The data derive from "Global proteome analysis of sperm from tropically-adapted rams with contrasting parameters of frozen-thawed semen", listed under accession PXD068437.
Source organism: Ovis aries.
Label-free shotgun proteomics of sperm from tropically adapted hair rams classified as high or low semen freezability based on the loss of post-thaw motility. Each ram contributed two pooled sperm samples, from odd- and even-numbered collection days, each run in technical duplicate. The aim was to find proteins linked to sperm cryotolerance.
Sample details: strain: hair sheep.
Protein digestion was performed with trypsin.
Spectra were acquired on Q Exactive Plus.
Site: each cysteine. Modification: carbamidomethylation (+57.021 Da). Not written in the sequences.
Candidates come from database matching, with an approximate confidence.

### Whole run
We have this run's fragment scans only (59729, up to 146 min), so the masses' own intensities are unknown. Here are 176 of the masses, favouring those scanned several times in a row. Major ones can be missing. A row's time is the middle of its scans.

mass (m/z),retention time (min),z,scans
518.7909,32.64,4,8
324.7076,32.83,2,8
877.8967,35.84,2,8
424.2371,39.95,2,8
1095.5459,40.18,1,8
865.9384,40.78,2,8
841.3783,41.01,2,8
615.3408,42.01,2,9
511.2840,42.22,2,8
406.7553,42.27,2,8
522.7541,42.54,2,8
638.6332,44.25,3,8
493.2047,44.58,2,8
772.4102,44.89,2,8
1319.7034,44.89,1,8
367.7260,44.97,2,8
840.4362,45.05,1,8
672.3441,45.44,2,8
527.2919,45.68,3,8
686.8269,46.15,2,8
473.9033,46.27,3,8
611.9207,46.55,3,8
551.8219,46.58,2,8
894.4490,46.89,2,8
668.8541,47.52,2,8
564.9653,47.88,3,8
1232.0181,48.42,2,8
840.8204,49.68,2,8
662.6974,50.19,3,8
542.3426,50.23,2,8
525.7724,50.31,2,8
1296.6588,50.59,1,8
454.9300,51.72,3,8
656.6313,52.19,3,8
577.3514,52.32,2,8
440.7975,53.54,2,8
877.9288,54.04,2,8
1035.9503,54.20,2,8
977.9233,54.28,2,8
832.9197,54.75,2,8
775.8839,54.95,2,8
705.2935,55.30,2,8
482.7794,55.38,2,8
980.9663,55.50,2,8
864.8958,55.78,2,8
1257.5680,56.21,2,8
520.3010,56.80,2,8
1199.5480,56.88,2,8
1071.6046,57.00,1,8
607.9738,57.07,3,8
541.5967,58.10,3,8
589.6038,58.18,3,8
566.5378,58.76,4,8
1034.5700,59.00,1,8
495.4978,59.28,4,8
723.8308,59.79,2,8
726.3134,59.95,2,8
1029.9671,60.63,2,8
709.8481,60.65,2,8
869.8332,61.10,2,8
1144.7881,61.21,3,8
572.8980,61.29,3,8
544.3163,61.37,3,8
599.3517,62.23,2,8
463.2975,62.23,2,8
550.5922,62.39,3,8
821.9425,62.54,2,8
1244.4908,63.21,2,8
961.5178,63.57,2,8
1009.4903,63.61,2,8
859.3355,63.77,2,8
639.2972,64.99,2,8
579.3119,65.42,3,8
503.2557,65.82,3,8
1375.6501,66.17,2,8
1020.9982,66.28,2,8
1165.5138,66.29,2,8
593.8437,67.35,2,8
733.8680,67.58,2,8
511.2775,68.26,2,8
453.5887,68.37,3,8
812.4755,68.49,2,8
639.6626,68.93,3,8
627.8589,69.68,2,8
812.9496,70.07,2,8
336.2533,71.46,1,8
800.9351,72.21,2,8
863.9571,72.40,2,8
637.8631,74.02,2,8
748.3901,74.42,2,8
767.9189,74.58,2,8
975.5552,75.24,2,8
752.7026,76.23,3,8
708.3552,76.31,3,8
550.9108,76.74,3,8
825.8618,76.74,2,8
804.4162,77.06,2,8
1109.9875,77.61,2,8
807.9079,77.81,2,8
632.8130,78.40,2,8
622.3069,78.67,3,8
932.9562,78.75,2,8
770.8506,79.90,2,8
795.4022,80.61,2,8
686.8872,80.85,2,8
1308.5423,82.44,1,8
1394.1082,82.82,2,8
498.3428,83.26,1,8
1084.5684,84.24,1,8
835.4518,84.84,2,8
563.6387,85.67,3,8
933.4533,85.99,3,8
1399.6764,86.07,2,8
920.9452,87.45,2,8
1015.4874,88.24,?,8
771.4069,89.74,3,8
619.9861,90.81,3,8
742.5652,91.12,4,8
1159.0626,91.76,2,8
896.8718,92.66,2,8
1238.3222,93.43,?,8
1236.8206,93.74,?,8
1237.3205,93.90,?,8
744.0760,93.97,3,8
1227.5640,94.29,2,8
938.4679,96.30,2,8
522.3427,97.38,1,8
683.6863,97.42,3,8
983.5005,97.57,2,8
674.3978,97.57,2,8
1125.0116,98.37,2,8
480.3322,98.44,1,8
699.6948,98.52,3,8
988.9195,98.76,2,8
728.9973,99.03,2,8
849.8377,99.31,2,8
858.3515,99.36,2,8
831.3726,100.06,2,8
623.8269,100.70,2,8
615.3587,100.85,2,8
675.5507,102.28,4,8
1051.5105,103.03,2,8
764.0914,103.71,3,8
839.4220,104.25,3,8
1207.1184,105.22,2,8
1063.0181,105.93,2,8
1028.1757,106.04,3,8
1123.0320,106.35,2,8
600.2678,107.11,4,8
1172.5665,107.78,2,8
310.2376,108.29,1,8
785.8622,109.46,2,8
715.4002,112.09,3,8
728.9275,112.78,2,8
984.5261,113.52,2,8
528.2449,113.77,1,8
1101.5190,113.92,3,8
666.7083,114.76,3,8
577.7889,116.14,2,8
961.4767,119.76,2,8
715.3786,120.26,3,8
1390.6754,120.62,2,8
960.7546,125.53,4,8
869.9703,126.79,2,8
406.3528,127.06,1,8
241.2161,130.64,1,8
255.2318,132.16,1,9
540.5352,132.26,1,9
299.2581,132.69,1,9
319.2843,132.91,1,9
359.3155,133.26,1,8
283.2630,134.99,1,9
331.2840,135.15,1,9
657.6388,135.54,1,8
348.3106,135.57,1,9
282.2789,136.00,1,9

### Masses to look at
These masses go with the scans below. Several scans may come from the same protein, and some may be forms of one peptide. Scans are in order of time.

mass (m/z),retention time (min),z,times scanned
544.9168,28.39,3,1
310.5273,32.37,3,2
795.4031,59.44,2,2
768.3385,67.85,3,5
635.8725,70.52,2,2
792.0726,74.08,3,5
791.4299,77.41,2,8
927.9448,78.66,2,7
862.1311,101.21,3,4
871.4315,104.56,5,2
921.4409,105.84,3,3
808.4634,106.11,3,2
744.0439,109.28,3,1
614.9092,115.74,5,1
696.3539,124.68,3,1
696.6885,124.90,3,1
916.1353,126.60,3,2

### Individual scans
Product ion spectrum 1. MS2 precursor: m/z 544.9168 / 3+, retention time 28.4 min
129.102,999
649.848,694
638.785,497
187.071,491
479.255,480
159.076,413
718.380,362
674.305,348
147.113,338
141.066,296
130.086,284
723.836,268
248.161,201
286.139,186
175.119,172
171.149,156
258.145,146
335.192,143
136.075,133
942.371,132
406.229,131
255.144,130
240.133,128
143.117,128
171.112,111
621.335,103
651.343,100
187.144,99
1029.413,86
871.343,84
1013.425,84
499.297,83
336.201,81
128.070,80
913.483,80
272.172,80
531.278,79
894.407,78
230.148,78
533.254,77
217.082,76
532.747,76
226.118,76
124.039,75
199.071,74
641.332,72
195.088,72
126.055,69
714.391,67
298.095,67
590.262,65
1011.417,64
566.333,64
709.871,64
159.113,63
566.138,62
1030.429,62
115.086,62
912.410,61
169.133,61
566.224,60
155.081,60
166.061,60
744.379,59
Sequence: GEVAPDRDEEEASTK, probability 99%
Protein: Uncharacterized protein (LOC101122983, A0AC11ED36)
Interpreted peaks: 147.113 y1 +K, 248.161 y2 +T, 335.192 y3 +S, 406.229 y4 +A, 532.747 y9++, 590.262 y10++ +D, 638.785 y11++ +P, 674.305 y12++ +A, 723.836 y13++ +V, 187.071 b2 +GE, 286.139 b3 +V, 129.102 y1-H2O, 130.086 y1-NH3, 230.148 y2-H2O, 159.076 a2, 258.145 a3

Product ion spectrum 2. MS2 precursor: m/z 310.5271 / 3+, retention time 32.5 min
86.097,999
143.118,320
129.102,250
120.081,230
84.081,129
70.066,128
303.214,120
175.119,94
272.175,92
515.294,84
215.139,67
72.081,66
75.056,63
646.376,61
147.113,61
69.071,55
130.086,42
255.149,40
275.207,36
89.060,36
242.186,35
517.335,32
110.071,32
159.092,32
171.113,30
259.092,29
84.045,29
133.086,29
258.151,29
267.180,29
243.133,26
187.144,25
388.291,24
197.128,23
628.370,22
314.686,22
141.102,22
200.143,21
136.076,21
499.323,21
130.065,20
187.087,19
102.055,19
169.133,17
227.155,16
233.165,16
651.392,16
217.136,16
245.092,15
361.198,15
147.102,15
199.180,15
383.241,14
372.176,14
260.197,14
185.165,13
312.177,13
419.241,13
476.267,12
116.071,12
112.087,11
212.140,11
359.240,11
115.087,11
Sequence: GIIEELKK, probability 90%
Interpreted peaks: 147.113 y1 +K, 275.207 y2 +K, 388.291 y3 +L, 517.335 y4 +E, 646.376 y5 +E, 171.113 b2 +GI, 129.102 y1-H2O, 130.086 y1-NH3, 499.323 y4-H2O, 628.370 y5-H2O, 314.686 y5-H2O++, 143.118 a2, 215.139 int(IE-CO), 242.186 int(LK), 243.133 int(IE), 259.092 int(EE), 372.176 int(IEE), 84.045 imm(E-H2O), 84.081 imm(K-NH3), 86.097 imm(L/I), 102.055 imm(E)

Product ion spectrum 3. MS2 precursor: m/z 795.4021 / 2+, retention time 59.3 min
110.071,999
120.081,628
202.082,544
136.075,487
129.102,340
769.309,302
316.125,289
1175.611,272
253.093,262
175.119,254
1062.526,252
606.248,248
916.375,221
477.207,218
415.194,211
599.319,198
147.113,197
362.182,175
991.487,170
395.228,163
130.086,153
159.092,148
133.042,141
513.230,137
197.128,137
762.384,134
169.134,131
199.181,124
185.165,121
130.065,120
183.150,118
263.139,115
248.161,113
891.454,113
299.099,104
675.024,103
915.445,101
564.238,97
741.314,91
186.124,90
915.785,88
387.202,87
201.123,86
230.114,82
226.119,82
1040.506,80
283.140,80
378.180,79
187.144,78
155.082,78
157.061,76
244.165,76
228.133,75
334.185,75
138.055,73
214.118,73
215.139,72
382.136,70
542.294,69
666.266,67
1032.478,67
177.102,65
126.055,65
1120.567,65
Sequence: NSNVLATQYGFFTK, probability 99%
Protein: Uncharacterized protein (LOC101122983, A0AC11ED36)
Interpreted peaks: 147.113 y1 +K, 248.161 y2 +T, 395.228 y3 +F, 542.294 y4 +F, 762.384 y6 +YG, 1062.526 y9 +ATQ, 1175.611 y10 +L, 202.082 b2 +NS, 316.125 b3 +N, 415.194 b4 +V, 599.319 b6 +LA, 991.487 b9 +TQY, 129.102 y1-H2O, 130.086 y1-NH3, 299.099 b3-NH3, 387.202 a4, 120.081 imm(F), 136.075 imm(Y)

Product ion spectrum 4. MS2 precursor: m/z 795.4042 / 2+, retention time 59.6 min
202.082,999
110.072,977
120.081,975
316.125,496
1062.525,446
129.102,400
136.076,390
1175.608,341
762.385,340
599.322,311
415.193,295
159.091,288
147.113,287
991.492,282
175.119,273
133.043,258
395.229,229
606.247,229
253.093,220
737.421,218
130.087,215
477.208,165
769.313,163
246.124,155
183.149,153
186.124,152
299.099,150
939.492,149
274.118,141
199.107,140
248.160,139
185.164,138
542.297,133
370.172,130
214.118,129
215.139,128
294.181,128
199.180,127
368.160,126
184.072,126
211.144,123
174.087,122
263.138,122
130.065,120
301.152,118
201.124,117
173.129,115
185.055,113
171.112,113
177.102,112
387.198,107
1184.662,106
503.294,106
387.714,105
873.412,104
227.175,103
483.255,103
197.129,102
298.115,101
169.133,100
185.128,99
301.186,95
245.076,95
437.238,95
Same precursor as scan 3 and at about the same time. Recurring here: scan 3's b9, y1, y2, y3, y4, y6, y9 and y10.
Sequence: NSNVLATQYGFFTK, probability 99%
Protein: Uncharacterized protein (LOC101122983, A0AC11ED36)
Interpreted peaks: 147.113 y1 +K, 248.160 y2 +T, 395.229 y3 +F, 542.297 y4 +F, 762.385 y6 +YG, 1062.525 y9 +ATQ, 1175.608 y10 +L, 202.082 b2 +NS, 316.125 b3 +N, 415.193 b4 +V, 991.492 b9, 129.102 y1-H2O, 130.087 y1-NH3, 873.412 y7-NH3, 184.072 b2-H2O, 185.055 b2-NH3, 298.115 b3-H2O, 299.099 b3-NH3, 174.087 a2, 387.198 a4, 185.128 int(LA), 186.124 int(NV-CO), 214.118 int(NV), 301.152 int(SNV), 368.160 int(YGF), 120.081 imm(F), 136.076 imm(Y)

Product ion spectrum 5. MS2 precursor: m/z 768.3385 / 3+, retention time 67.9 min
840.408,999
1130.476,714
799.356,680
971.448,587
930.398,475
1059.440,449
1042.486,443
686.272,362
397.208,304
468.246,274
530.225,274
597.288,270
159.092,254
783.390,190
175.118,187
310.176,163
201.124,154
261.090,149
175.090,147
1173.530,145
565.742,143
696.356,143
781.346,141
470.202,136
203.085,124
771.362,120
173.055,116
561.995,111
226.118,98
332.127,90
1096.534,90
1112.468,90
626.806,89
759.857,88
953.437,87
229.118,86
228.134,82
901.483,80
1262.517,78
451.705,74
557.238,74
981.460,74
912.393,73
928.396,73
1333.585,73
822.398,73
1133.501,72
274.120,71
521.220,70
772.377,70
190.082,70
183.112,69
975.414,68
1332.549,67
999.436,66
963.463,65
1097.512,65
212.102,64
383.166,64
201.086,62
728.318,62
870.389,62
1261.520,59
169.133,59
Sequence: ASSHSTDLMEAMAMGSVEASYK, probability 99%
Protein: Pyruvate kinase M1/2 (PKM, A0AC11ATQ2)
Interpreted peaks: 310.176 y2 +YK, 397.208 y3 +S, 468.246 y4 +A, 597.288 y5 +E, 696.356 y6 +V, 783.390 y7 +S, 840.408 y8 +G, 971.448 y9 +M, 1042.486 y10 +A, 1173.530 y11 +M, 383.166 b4, 470.202 b5 +S, 686.272 b7 +TD, 799.356 b8 +L, 930.398 b9 +M, 1059.440 b10 +E, 530.225 b10++, 1130.476 b11 +A, 565.742 b11++, 1261.520 b12 +M, 1332.549 b13 +A, 822.398 y8-H2O, 953.437 y9-H2O, 781.346 b8-H2O, 912.393 b9-H2O, 521.220 b10-H2O++, 1112.468 b11-H2O, 771.362 a8, 175.090 int(AM-CO), 201.086 int(EA), 201.124 int(DL-CO), 203.085 int(AM), 229.118 int(DL), 261.090 int(ME), 274.120 int(AMA), 332.127 int(MEA), 1262.517 b12 M+1

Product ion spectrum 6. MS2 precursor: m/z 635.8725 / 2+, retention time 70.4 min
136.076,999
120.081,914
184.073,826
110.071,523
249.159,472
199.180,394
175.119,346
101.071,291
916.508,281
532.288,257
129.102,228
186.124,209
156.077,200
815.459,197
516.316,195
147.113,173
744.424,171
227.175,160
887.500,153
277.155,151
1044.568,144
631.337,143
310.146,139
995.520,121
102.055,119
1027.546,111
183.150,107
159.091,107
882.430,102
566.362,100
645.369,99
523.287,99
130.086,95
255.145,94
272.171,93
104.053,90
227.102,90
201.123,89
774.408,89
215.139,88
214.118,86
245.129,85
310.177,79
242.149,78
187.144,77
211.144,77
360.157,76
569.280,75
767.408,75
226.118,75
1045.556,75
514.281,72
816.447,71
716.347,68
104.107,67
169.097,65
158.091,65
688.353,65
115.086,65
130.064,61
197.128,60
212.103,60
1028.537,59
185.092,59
Sequence: ILQTALDLLDR, probability 99%
Protein: Isochorismatase-like domain-containing protein (JEQ12_005711, A0A6P7EWH0)
Interpreted peaks: 175.119 y1 +R, 516.316 y4 +LLD, 631.337 y5 +D, 744.424 y6 +L, 815.459 y7 +A, 916.508 y8 +T, 1044.568 y9 +Q, 227.175 b2 +IL, 158.091 y1-NH3, 1027.546 y9-NH3, 199.180 a2, 101.071 imm(Q)

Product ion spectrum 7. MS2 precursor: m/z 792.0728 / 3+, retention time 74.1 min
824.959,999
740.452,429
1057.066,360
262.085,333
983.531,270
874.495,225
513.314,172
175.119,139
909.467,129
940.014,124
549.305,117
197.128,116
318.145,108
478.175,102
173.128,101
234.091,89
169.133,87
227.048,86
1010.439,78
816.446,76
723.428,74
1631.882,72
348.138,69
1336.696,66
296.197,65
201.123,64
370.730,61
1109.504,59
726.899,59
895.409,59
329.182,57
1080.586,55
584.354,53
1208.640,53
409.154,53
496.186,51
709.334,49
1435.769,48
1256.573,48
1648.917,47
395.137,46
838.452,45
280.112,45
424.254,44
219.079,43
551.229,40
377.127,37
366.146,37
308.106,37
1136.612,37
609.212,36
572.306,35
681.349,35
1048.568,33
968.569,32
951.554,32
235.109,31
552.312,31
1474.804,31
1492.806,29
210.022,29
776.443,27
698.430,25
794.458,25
Sequence: TCFSMVPVVQQELDARPQLR, probability 99%
Protein: Isochorismatase-like domain-containing protein (JEQ12_005711, A0A6P7EWH0)
Interpreted peaks: 175.119 y1 +R, 513.314 y4 +PQL, 740.452 y6 +AR, 370.730 y6++, 968.569 y8 +LD, 549.305 y9++ +E, 726.899 y12++ +VQQ, 1648.917 y14 +PV, 824.959 y14++, 874.495 y15++ +V, 940.014 y16++ +M, 983.531 y17++ +S, 1057.066 y18++ +F, 262.085 b2 +TC, 409.154 b3 +F, 496.186 b4 +S, 723.428 y6-NH3, 838.452 y7-NH3, 1080.586 y9-NH3, 1208.640 y10-NH3, 1336.696 y11-NH3, 1435.769 y12-NH3, 1631.882 y14-NH3, 816.446 y14-NH3++, 478.175 b4-H2O, 609.212 b5-H2O, 234.091 a2, 169.133 int(VP-CO), 197.128 int(VP), 219.079 int(SM), 235.109 int(FS), 280.112 int(CF-CO), 296.197 int(VPV), 308.106 int(CF), 348.138 int(FSM-H2O), 366.146 int(FSM), 377.127 int(CFS-H2O), 395.137 int(CFS), 424.254 int(PVVQ), 552.312 int(PVVQQ)

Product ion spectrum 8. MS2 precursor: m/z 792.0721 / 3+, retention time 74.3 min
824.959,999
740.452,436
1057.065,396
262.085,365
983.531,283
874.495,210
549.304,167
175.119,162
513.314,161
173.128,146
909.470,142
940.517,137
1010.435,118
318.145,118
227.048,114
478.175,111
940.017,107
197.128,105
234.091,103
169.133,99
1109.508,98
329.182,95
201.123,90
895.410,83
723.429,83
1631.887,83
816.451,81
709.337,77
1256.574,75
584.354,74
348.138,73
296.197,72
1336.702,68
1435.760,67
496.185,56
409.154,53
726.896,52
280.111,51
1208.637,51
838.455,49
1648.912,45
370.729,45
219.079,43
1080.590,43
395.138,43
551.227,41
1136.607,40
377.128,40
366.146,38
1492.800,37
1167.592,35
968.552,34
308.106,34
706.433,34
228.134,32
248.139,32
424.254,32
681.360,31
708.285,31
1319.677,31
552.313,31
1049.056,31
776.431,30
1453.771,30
The same precursor as scan 7 and at about the same time. The peaks in common include scan 7's y9++, y12++, y14, y14++, y15++, y16++, y17++ and y18++.
Sequence: TCFSMVPVVQQELDARPQLR, probability 99%
Protein: Isochorismatase-like domain-containing protein (JEQ12_005711, A0A6P7EWH0)
Interpreted peaks: 175.119 y1 +R, 513.314 y4 +PQL, 740.452 y6 +AR, 370.729 y6++, 549.304 y9++ +ELD, 726.896 y12++ +VQQ, 776.431 y13++ +V, 1648.912 y14 +P, 824.959 y14++, 874.495 y15++ +V, 940.017 y16++ +M, 983.531 y17++ +S, 1057.065 y18++ +F, 262.085 b2 +TC, 409.154 b3 +F, 496.185 b4 +S, 723.429 y6-NH3, 838.455 y7-NH3, 1208.637 y10-NH3, 1336.702 y11-NH3, 1435.760 y12-NH3, 1631.887 y14-NH3, 816.451 y14-NH3++, 478.175 b4-H2O, 708.285 b6-H2O, 234.091 a2, 169.133 int(VP-CO), 197.128 int(VP), 219.079 int(SM), 228.134 int(VQ), 280.111 int(CF-CO), 296.197 int(VPV), 308.106 int(CF), 348.138 int(FSM-H2O), 366.146 int(FSM), 377.128 int(CFS-H2O), 395.138 int(CFS), 424.254 int(PVVQ), 552.313 int(PVVQQ), 681.360 int(PVVQQE), 940.517 y16++ M+1

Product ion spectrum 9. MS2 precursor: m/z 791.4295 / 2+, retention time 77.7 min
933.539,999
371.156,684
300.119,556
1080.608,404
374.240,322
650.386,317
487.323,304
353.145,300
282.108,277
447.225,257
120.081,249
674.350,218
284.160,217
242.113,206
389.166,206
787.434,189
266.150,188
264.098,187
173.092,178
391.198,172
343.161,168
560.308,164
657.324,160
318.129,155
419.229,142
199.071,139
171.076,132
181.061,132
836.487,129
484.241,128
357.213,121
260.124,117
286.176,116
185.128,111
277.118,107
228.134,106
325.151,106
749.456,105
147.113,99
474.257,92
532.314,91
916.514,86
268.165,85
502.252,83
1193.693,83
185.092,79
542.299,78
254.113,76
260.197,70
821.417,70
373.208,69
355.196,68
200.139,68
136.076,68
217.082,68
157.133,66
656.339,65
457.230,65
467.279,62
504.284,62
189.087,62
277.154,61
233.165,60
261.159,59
Sequence: unassigned

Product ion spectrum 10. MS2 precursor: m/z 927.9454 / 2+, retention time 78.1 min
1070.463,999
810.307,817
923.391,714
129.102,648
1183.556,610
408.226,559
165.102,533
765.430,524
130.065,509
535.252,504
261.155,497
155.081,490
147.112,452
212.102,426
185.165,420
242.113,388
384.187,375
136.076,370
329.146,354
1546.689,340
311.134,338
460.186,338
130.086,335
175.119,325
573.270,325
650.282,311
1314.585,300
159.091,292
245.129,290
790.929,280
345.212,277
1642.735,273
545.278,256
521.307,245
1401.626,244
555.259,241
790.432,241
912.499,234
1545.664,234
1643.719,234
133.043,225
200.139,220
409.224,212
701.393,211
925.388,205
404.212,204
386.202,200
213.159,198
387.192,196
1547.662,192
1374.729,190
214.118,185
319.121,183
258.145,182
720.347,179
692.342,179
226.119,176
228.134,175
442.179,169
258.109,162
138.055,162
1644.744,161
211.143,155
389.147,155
Sequence: VLPGSSMLFLCDMQEK, probability 99%
Protein: Isochorismatase-like domain-containing protein (JEQ12_005711, A0A6P7EWH0)
Interpreted peaks: 147.112 y1 +K, 404.212 y3 +QE, 535.252 y4 +M, 650.282 y5 +D, 810.307 y6 +C, 923.391 y7 +L, 1070.463 y8 +F, 1183.556 y9 +L, 1314.585 y10 +M, 1401.626 y11 +S, 1545.664 y13 +GS, 1642.735 y14 +P, 213.159 b2 +VL, 129.102 y1-H2O, 130.086 y1-NH3, 258.145 y2-H2O, 386.202 y3-H2O, 387.192 y3-NH3, 185.165 a2, 242.113 int(PGS), 329.146 int(PGSS), 389.147 int(LCD), 460.186 int(PGSSM), 573.270 int(PGSSML), 133.043 imm(C(cam))

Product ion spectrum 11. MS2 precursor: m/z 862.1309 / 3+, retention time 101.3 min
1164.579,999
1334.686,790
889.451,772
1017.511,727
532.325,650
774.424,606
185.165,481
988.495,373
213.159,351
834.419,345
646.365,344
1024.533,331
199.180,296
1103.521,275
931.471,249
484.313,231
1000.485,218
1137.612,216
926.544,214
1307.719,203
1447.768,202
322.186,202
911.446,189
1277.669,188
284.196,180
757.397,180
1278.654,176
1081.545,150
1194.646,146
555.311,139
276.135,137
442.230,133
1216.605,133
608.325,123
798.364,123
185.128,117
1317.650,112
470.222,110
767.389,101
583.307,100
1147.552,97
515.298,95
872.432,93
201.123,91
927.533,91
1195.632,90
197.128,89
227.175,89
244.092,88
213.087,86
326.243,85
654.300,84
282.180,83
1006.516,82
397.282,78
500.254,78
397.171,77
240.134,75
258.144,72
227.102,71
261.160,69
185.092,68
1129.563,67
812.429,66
Sequence: LIKEPSPDSGLLGLFQDQNPLFR, probability 99%
Protein: Isochorismatase-like domain-containing protein (JEQ12_005711, A0A6P7EWH0)
Interpreted peaks: 322.186 y2 +FR, 532.325 y4 +PL, 646.365 y5 +N, 774.424 y6 +Q, 889.451 y7 +D, 1017.511 y8 +Q, 1164.579 y9 +F, 1277.669 y10 +L, 1334.686 y11 +G, 1447.768 y12 +L, 227.175 b2 +LI, 484.313 b4 +KE, 1024.533 b10, 1137.612 b11 +L, 1307.719 b13 +LG, 515.298 y4-NH3, 757.397 y6-NH3, 872.432 y7-NH3, 1000.485 y8-NH3, 500.254 y8-H2O++, 1147.552 y9-NH3, 1317.650 y11-NH3, 282.180 b5-H2O++, 1006.516 b10-H2O, 199.180 a2, 185.092 int(PS), 213.087 int(PD), 227.102 int(EP), 240.134 int(KE-H2O), 244.092 int(QD), 258.144 int(KE), 261.160 int(LF), 276.135 int(FQ), 284.196 int(GLL), 397.171 int(PSPD), 397.282 int(LLGL), 442.230 int(KEPS), 470.222 int(PDSGL), 583.307 int(PDSGLL)

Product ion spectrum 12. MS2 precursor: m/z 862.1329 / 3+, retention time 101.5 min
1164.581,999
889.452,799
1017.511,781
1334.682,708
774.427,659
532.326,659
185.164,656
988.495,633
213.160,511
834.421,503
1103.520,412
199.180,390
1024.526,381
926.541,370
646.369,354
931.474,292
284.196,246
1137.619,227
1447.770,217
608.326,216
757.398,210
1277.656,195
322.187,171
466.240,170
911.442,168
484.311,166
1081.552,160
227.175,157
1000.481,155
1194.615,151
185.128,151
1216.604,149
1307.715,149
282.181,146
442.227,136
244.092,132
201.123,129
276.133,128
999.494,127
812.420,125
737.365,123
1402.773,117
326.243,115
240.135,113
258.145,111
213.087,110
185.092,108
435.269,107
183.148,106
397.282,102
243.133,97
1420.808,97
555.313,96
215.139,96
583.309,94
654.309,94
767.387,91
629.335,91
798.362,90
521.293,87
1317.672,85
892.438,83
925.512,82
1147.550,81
The same precursor as scan 11 and at about the same time. The peaks in common include that scan's y5, y6, y7, y8, y9, y10, y11 and y12.
Sequence: LIKEPSPDSGLLGLFQDQNPLFR, probability 99%
Protein: Isochorismatase-like domain-containing protein (JEQ12_005711, A0A6P7EWH0)
Interpreted peaks: 322.187 y2 +FR, 435.269 y3 +L, 532.326 y4 +P, 646.369 y5 +N, 774.427 y6 +Q, 889.452 y7 +D, 1017.511 y8 +Q, 1164.581 y9 +F, 1277.656 y10 +L, 1334.682 y11 +G, 1447.770 y12 +L, 227.175 b2 +LI, 484.311 b4 +KE, 1024.526 b10, 1137.619 b11 +L, 1307.715 b13 +LG, 1420.808 b14 +L, 629.335 y5-NH3, 757.398 y6-NH3, 999.494 y8-H2O, 1000.481 y8-NH3, 1147.550 y9-NH3, 1317.672 y11-NH3, 282.181 b5-H2O++, 1402.773 b14-H2O, 199.180 a2, 185.092 int(PS), 213.087 int(PD), 240.135 int(KE-H2O), 244.092 int(QD), 258.145 int(KE), 276.133 int(FQ), 284.196 int(GLL), 397.282 int(LLGL), 442.227 int(KEPS), 583.309 int(PDSGLL)

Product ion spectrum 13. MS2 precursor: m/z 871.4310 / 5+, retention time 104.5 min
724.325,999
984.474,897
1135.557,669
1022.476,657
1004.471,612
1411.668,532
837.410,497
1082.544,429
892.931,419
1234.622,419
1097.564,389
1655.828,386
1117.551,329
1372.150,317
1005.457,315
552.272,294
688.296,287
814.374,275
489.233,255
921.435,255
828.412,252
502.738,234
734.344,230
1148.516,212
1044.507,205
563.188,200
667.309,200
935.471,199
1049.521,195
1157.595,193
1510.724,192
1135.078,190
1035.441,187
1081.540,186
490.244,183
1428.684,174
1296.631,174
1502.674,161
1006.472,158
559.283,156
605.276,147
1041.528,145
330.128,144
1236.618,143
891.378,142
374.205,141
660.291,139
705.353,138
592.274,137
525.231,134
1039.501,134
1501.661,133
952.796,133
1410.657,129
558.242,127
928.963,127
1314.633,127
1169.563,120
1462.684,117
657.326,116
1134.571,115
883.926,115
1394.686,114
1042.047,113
Sequence: no reliable match

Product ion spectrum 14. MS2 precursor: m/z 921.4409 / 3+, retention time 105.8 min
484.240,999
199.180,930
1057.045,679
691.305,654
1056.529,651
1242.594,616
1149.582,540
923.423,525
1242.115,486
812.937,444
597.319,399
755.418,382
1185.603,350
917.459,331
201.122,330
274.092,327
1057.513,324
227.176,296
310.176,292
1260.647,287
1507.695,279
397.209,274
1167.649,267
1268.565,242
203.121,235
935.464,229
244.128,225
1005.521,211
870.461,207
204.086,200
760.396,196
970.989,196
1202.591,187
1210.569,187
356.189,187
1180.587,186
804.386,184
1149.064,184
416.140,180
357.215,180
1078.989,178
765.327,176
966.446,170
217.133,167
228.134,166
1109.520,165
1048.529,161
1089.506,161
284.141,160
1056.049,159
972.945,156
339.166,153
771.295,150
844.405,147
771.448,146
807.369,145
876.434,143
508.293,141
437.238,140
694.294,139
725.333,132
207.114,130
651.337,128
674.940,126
Sequence: no peptide assigned

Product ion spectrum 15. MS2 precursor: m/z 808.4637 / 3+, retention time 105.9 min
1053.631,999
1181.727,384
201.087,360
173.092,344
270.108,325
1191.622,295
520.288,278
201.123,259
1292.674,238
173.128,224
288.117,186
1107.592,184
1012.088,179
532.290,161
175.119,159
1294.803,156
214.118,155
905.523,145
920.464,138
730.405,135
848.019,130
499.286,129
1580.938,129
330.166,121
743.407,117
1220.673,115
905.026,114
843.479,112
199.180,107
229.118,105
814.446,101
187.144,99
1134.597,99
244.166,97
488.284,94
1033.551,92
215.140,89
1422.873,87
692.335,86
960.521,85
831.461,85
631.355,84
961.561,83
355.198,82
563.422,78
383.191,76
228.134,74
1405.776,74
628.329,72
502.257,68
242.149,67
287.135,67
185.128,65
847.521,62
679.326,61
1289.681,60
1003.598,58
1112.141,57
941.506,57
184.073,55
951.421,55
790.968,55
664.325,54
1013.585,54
Sequence: AESITLDLGTQIKPLLLEELAR, probability 99%
Protein: Uncharacterized protein (LOC101122983, A0AC11ED36)
Interpreted peaks: 175.119 y1 +R, 488.284 y4 +ELA, 730.405 y6 +LE, 843.479 y7 +L, 1053.631 y9 +PL, 1181.727 y10 +K, 1294.803 y11 +I, 1422.873 y12 +Q, 1580.938 y14 +GT, 790.968 y14++, 847.521 y15++ +L, 905.026 y16++ +D, 961.561 y17++ +L, 1012.088 y18++ +T, 1112.141 y20++ +SI, 201.087 b2 +AE, 288.117 b3 +S, 502.257 b5 +IT, 1003.598 y18-NH3++, 270.108 b3-H2O, 383.191 b4-H2O, 173.092 a2, 173.128 int(SI-CO), 185.128 int(LA), 187.144 int(IT-CO), 201.123 int(SI), 215.140 int(IT), 229.118 int(LD), 242.149 int(QI), 287.135 int(GTQ), 330.166 int(ESI), 905.523 y16++ M+1

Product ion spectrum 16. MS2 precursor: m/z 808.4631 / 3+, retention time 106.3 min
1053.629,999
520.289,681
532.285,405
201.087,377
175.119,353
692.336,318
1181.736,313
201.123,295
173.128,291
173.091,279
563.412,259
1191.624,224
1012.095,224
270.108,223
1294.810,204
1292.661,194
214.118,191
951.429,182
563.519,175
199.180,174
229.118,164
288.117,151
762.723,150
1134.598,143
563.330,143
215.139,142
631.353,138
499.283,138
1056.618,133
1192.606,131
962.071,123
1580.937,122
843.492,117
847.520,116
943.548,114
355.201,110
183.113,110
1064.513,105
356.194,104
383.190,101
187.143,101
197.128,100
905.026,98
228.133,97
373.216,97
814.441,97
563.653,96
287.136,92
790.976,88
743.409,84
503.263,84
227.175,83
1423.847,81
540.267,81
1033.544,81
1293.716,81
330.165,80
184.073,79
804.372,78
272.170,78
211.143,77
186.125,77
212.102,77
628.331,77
The same precursor as scan 15 and at about the same time. Recurring here: scan 15's y7, y9, y11, y14, y14++, y15++, y16++ and y18++.
Sequence: AESITLDLGTQIKPLLLEELAR, probability 99%
Protein: Uncharacterized protein (LOC101122983, A0AC11ED36)
Interpreted peaks: 175.119 y1 +R, 843.492 y7, 1053.629 y9 +PL, 1294.810 y11 +IK, 1580.937 y14 +GTQ, 790.976 y14++, 847.520 y15++ +L, 905.026 y16++ +D, 1012.095 y18++ +TL, 201.087 b2 +AE, 288.117 b3 +S, 270.108 b3-H2O, 383.190 b4-H2O, 173.091 a2, 287.136 int(GTQ), 330.165 int(ESI)

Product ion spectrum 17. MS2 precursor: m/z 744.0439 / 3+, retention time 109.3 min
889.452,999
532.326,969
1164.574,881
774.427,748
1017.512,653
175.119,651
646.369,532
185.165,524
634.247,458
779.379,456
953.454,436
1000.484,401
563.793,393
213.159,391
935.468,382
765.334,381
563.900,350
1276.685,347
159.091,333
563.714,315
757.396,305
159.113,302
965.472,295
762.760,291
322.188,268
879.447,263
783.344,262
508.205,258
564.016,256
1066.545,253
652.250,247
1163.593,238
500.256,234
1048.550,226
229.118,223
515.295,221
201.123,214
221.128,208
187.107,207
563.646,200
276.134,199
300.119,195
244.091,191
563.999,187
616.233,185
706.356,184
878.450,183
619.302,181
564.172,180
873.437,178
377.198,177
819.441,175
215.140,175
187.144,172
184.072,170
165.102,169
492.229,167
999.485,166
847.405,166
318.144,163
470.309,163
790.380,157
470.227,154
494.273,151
Compared with scan 11, the neutral mass is about 354.26 Da lighter. Recurring here: scan 11's y2, y4, y5, y6, y7, y8 and y9. Shifted by that mass: that scan's b11 to 783.344 (b8 here), b13 to 953.454 (b10 here).
Sequence: EPSPDSGLLGLFQDQNPLFR, probability 99%
Protein: Isochorismatase-like domain-containing protein (JEQ12_005711, A0A6P7EWH0)
Interpreted peaks: 175.119 y1 +R, 322.188 y2 +F, 532.326 y4 +PL, 646.369 y5 +N, 774.427 y6 +Q, 889.452 y7 +D, 1017.512 y8 +Q, 1164.574 y9 +F, 783.344 b8, 953.454 b10 +LG, 1066.545 b11 +L, 515.295 y4-NH3, 757.396 y6-NH3, 999.485 y8-H2O, 1000.484 y8-NH3, 500.256 y8-H2O++, 508.205 b5-H2O, 652.250 b7-H2O, 765.334 b8-H2O, 244.091 int(QD), 276.134 int(FQ), 300.119 int(SPD), 470.227 int(PDSGL)

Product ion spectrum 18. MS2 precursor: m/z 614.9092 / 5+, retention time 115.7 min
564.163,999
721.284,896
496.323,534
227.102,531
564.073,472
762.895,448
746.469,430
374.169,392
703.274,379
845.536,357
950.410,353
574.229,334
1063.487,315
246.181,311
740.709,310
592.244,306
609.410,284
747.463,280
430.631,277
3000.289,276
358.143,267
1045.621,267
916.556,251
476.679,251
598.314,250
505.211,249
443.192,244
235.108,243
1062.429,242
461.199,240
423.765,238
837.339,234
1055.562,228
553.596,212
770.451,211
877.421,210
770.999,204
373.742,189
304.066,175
Sequence: MPEFSELQDCFREELLEAVHLHLVK at M+1, probability 90%
Protein: Uncharacterized protein (LOC101122983, A0AC11ED36)
Interpreted peaks: 246.181 y2 +VK, 496.323 y4 +HL, 609.410 y5 +L, 746.469 y6 +H, 373.742 y6++, 845.536 y7 +V, 1045.621 y9 +EA, 358.143 b3 +MPE, 505.211 b4 +F, 592.244 b5 +S, 721.284 b6 +E, 574.229 b5-H2O, 703.274 b6-H2O, 374.169 int(PEF)

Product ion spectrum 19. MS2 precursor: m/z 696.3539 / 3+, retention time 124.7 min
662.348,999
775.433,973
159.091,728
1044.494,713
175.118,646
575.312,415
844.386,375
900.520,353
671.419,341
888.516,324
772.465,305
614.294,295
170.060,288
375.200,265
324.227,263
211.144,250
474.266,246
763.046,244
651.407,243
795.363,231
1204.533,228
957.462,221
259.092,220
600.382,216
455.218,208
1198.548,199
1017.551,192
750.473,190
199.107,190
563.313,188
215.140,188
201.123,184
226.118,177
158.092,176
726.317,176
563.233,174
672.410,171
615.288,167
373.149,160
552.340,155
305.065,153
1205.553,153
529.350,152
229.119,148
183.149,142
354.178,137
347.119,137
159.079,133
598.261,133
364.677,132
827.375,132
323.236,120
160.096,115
Sequence: WDAPQQTLEEIISTVAER at M+1, probability 99%
Protein: Uncharacterized protein (LOC101122983, A0AC11ED36)
Interpreted peaks: 175.118 y1 +R, 375.200 y3 +AE, 474.266 y4 +V, 575.312 y5 +T, 662.348 y6 +S, 775.433 y7 +I, 888.516 y8 +I, 1017.551 y9 +E, 373.149 b3 +WDA, 598.261 b5 +PQ, 726.317 b6 +Q, 827.375 b7 +T, 1198.548 b10 +LEE, 158.092 y1-NH3, 201.123 int(IS), 215.140 int(TL), 226.118 int(PQ), 259.092 int(EE), 354.178 int(PQQ), 159.091 imm(W), 160.096 imm(W) M+1

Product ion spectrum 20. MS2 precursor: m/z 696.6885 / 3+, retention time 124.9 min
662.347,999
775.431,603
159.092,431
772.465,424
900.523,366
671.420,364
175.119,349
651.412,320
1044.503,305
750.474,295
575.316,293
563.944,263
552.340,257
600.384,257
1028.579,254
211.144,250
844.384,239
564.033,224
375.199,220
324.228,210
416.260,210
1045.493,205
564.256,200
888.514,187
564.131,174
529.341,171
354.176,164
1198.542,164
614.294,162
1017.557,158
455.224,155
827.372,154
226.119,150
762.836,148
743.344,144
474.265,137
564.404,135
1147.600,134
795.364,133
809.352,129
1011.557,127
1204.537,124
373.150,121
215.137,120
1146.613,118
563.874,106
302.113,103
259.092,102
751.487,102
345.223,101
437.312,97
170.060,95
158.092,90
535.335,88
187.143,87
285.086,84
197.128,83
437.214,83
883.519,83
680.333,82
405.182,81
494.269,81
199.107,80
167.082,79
Sequence: WDAPQQTLEEIISTVAER at M+2, probability 99%
Protein: Uncharacterized protein (LOC101122983, A0AC11ED36)
Interpreted peaks: 175.119 y1 +R, 375.199 y3 +AE, 474.265 y4 +V, 575.316 y5 +T, 662.347 y6 +S, 775.431 y7 +I, 888.514 y8 +I, 1017.557 y9 +E, 302.113 b2 +WD, 373.150 b3 +A, 827.372 b7, 1198.542 b10 +LEE, 158.092 y1-NH3, 809.352 b7-H2O, 354.176 int(PQQ), 455.224 int(PQQT), 159.092 imm(W)

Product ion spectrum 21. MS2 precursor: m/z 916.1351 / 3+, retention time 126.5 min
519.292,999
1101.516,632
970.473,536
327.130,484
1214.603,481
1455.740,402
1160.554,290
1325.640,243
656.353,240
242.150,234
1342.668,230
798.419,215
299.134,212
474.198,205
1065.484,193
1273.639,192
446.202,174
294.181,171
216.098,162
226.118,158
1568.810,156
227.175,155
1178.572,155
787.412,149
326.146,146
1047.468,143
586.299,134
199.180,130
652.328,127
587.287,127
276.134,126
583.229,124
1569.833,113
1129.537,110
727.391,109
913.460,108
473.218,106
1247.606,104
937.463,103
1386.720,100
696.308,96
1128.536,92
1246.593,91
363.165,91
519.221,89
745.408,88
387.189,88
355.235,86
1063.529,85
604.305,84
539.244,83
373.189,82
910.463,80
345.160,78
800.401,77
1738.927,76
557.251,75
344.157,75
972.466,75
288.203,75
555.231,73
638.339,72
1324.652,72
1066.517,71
Sequence: QSGAFLSTSEGLILQLMGDAAHPQFK, probability 99%
Protein: Isochorismatase-like domain-containing protein (JEQ12_005711, A0A6P7EWH0)
Interpreted peaks: 294.181 y2 +FK, 519.292 y4 +PQ, 656.353 y5 +H, 727.391 y6 +A, 798.419 y7 +A, 913.460 y8 +D, 970.473 y9 +G, 1101.516 y10 +M, 1214.603 y11 +L, 1342.668 y12 +Q, 1455.740 y13 +L, 1568.810 y14 +I, 1738.927 y16 +GL, 216.098 b2 +QS, 344.157 b4 +GA, 604.305 b6 +FL, 1065.484 b11, 1178.572 b12 +L, 1324.652 y12-H2O, 1325.640 y12-NH3, 1063.529 y20-NH3++, 326.146 b4-H2O, 327.130 b4-NH3, 473.218 b5-H2O, 474.198 b5-NH3, 586.299 b6-H2O, 587.287 b6-NH3, 1047.468 b11-H2O, 1160.554 b12-H2O, 1273.639 b13-H2O, 1386.720 b14-H2O, 910.463 prec-NH3+++, 199.180 int(LI-CO), 226.118 int(PQ), 227.175 int(LI), 242.150 int(LQ), 276.134 int(QF), 355.235 int(ILQ), 363.165 int(SGAF), 373.189 int(QLM), 387.189 int(SEGL)

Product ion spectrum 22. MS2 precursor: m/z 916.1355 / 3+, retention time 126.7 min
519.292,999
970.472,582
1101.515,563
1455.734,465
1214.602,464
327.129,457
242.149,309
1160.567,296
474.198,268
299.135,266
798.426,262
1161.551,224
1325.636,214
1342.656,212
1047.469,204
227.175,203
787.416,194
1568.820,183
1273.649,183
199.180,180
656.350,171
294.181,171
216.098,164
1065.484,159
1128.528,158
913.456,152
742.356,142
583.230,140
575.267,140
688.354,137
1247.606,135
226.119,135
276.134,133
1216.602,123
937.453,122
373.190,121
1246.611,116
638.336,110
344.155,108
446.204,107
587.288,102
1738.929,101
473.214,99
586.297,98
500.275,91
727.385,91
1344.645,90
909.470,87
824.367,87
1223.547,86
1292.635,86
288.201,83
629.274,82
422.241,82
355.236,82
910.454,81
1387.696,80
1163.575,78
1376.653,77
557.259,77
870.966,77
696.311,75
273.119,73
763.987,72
The same precursor as scan 21 and at about the same time. The peaks in common include that scan's y8, y9, y10, y11, y12, y13, y14 and y16.
Sequence: QSGAFLSTSEGLILQLMGDAAHPQFK, probability 99%
Protein: Isochorismatase-like domain-containing protein (JEQ12_005711, A0A6P7EWH0)
Interpreted peaks: 294.181 y2 +FK, 422.241 y3 +Q, 519.292 y4 +P, 656.350 y5 +H, 727.385 y6 +A, 798.426 y7 +A, 913.456 y8 +D, 970.472 y9 +G, 1101.515 y10 +M, 1214.602 y11 +L, 1342.656 y12 +Q, 1455.734 y13 +L, 1568.820 y14 +I, 1738.929 y16 +GL, 216.098 b2 +QS, 273.119 b3 +G, 344.155 b4 +A, 1065.484 b11, 1325.636 y12-NH3, 327.129 b4-NH3, 473.214 b5-H2O, 474.198 b5-NH3, 586.297 b6-H2O, 587.288 b6-NH3, 1047.469 b11-H2O, 1160.567 b12-H2O, 1161.551 b12-NH3, 1273.649 b13-H2O, 1387.696 b14-NH3, 910.454 prec-NH3+++, 199.180 int(LI-CO), 226.119 int(PQ), 227.175 int(LI), 242.149 int(LQ), 276.134 int(QF), 355.236 int(ILQ), 373.190 int(QLM)

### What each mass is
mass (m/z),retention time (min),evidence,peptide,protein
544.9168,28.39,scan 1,GEVAPDRDEEEASTK,Uncharacterized protein (A0AC11ED36)
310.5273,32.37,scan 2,GIIEELKK,-
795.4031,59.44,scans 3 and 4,NSNVLATQYGFFTK,Uncharacterized protein (A0AC11ED36)
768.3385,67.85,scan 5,ASSHSTDLMEAMAMGSVEASYK,PKM
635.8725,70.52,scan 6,ILQTALDLLDR,Isochorismatase-like domain-containing protein (A0A6P7EWH0)
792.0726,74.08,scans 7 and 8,TCFSMVPVVQQELDARPQLR,Isochorismatase-like domain-containing protein (A0A6P7EWH0)
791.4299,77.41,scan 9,no label,-
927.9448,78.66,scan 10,VLPGSSMLFLCDMQEK,Isochorismatase-like domain-containing protein (A0A6P7EWH0)
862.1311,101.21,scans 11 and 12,LIKEPSPDSGLLGLFQDQNPLFR,Isochorismatase-like domain-containing protein (A0A6P7EWH0)
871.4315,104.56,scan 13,no label,-
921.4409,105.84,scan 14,no label,-
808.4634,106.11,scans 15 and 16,AESITLDLGTQIKPLLLEELAR,Uncharacterized protein (A0AC11ED36)
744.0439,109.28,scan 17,EPSPDSGLLGLFQDQNPLFR,Isochorismatase-like domain-containing protein (A0A6P7EWH0)
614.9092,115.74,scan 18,MPEFSELQDCFREELLEAVHLHLVK at M+1,Uncharacterized protein (A0AC11ED36)
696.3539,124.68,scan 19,WDAPQQTLEEIISTVAER at M+1,Uncharacterized protein (A0AC11ED36)
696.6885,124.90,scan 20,WDAPQQTLEEIISTVAER at M+2,Uncharacterized protein (A0AC11ED36)
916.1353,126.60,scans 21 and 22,QSGAFLSTSEGLILQLMGDAAHPQFK,Isochorismatase-like domain-containing protein (A0A6P7EWH0)

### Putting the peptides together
- Scans 1, 3, 4, 15, 16, 18, 19 and 20: 5 peptides of Uncharacterized protein (LOC101122983, A0AC11ED36). These scans cover residues 203-231, 561-582 and 671-713 of its 840 residues.
- Scans 6, 7, 8, 10, 11, 12, 17, 21 and 22: 6 peptides of Isochorismatase-like domain-containing protein (JEQ12_005711, A0A6P7EWH0). These scans cover residues 11-26, 82-101, 114-124, 152-177 and 182-204 of its 204 residues.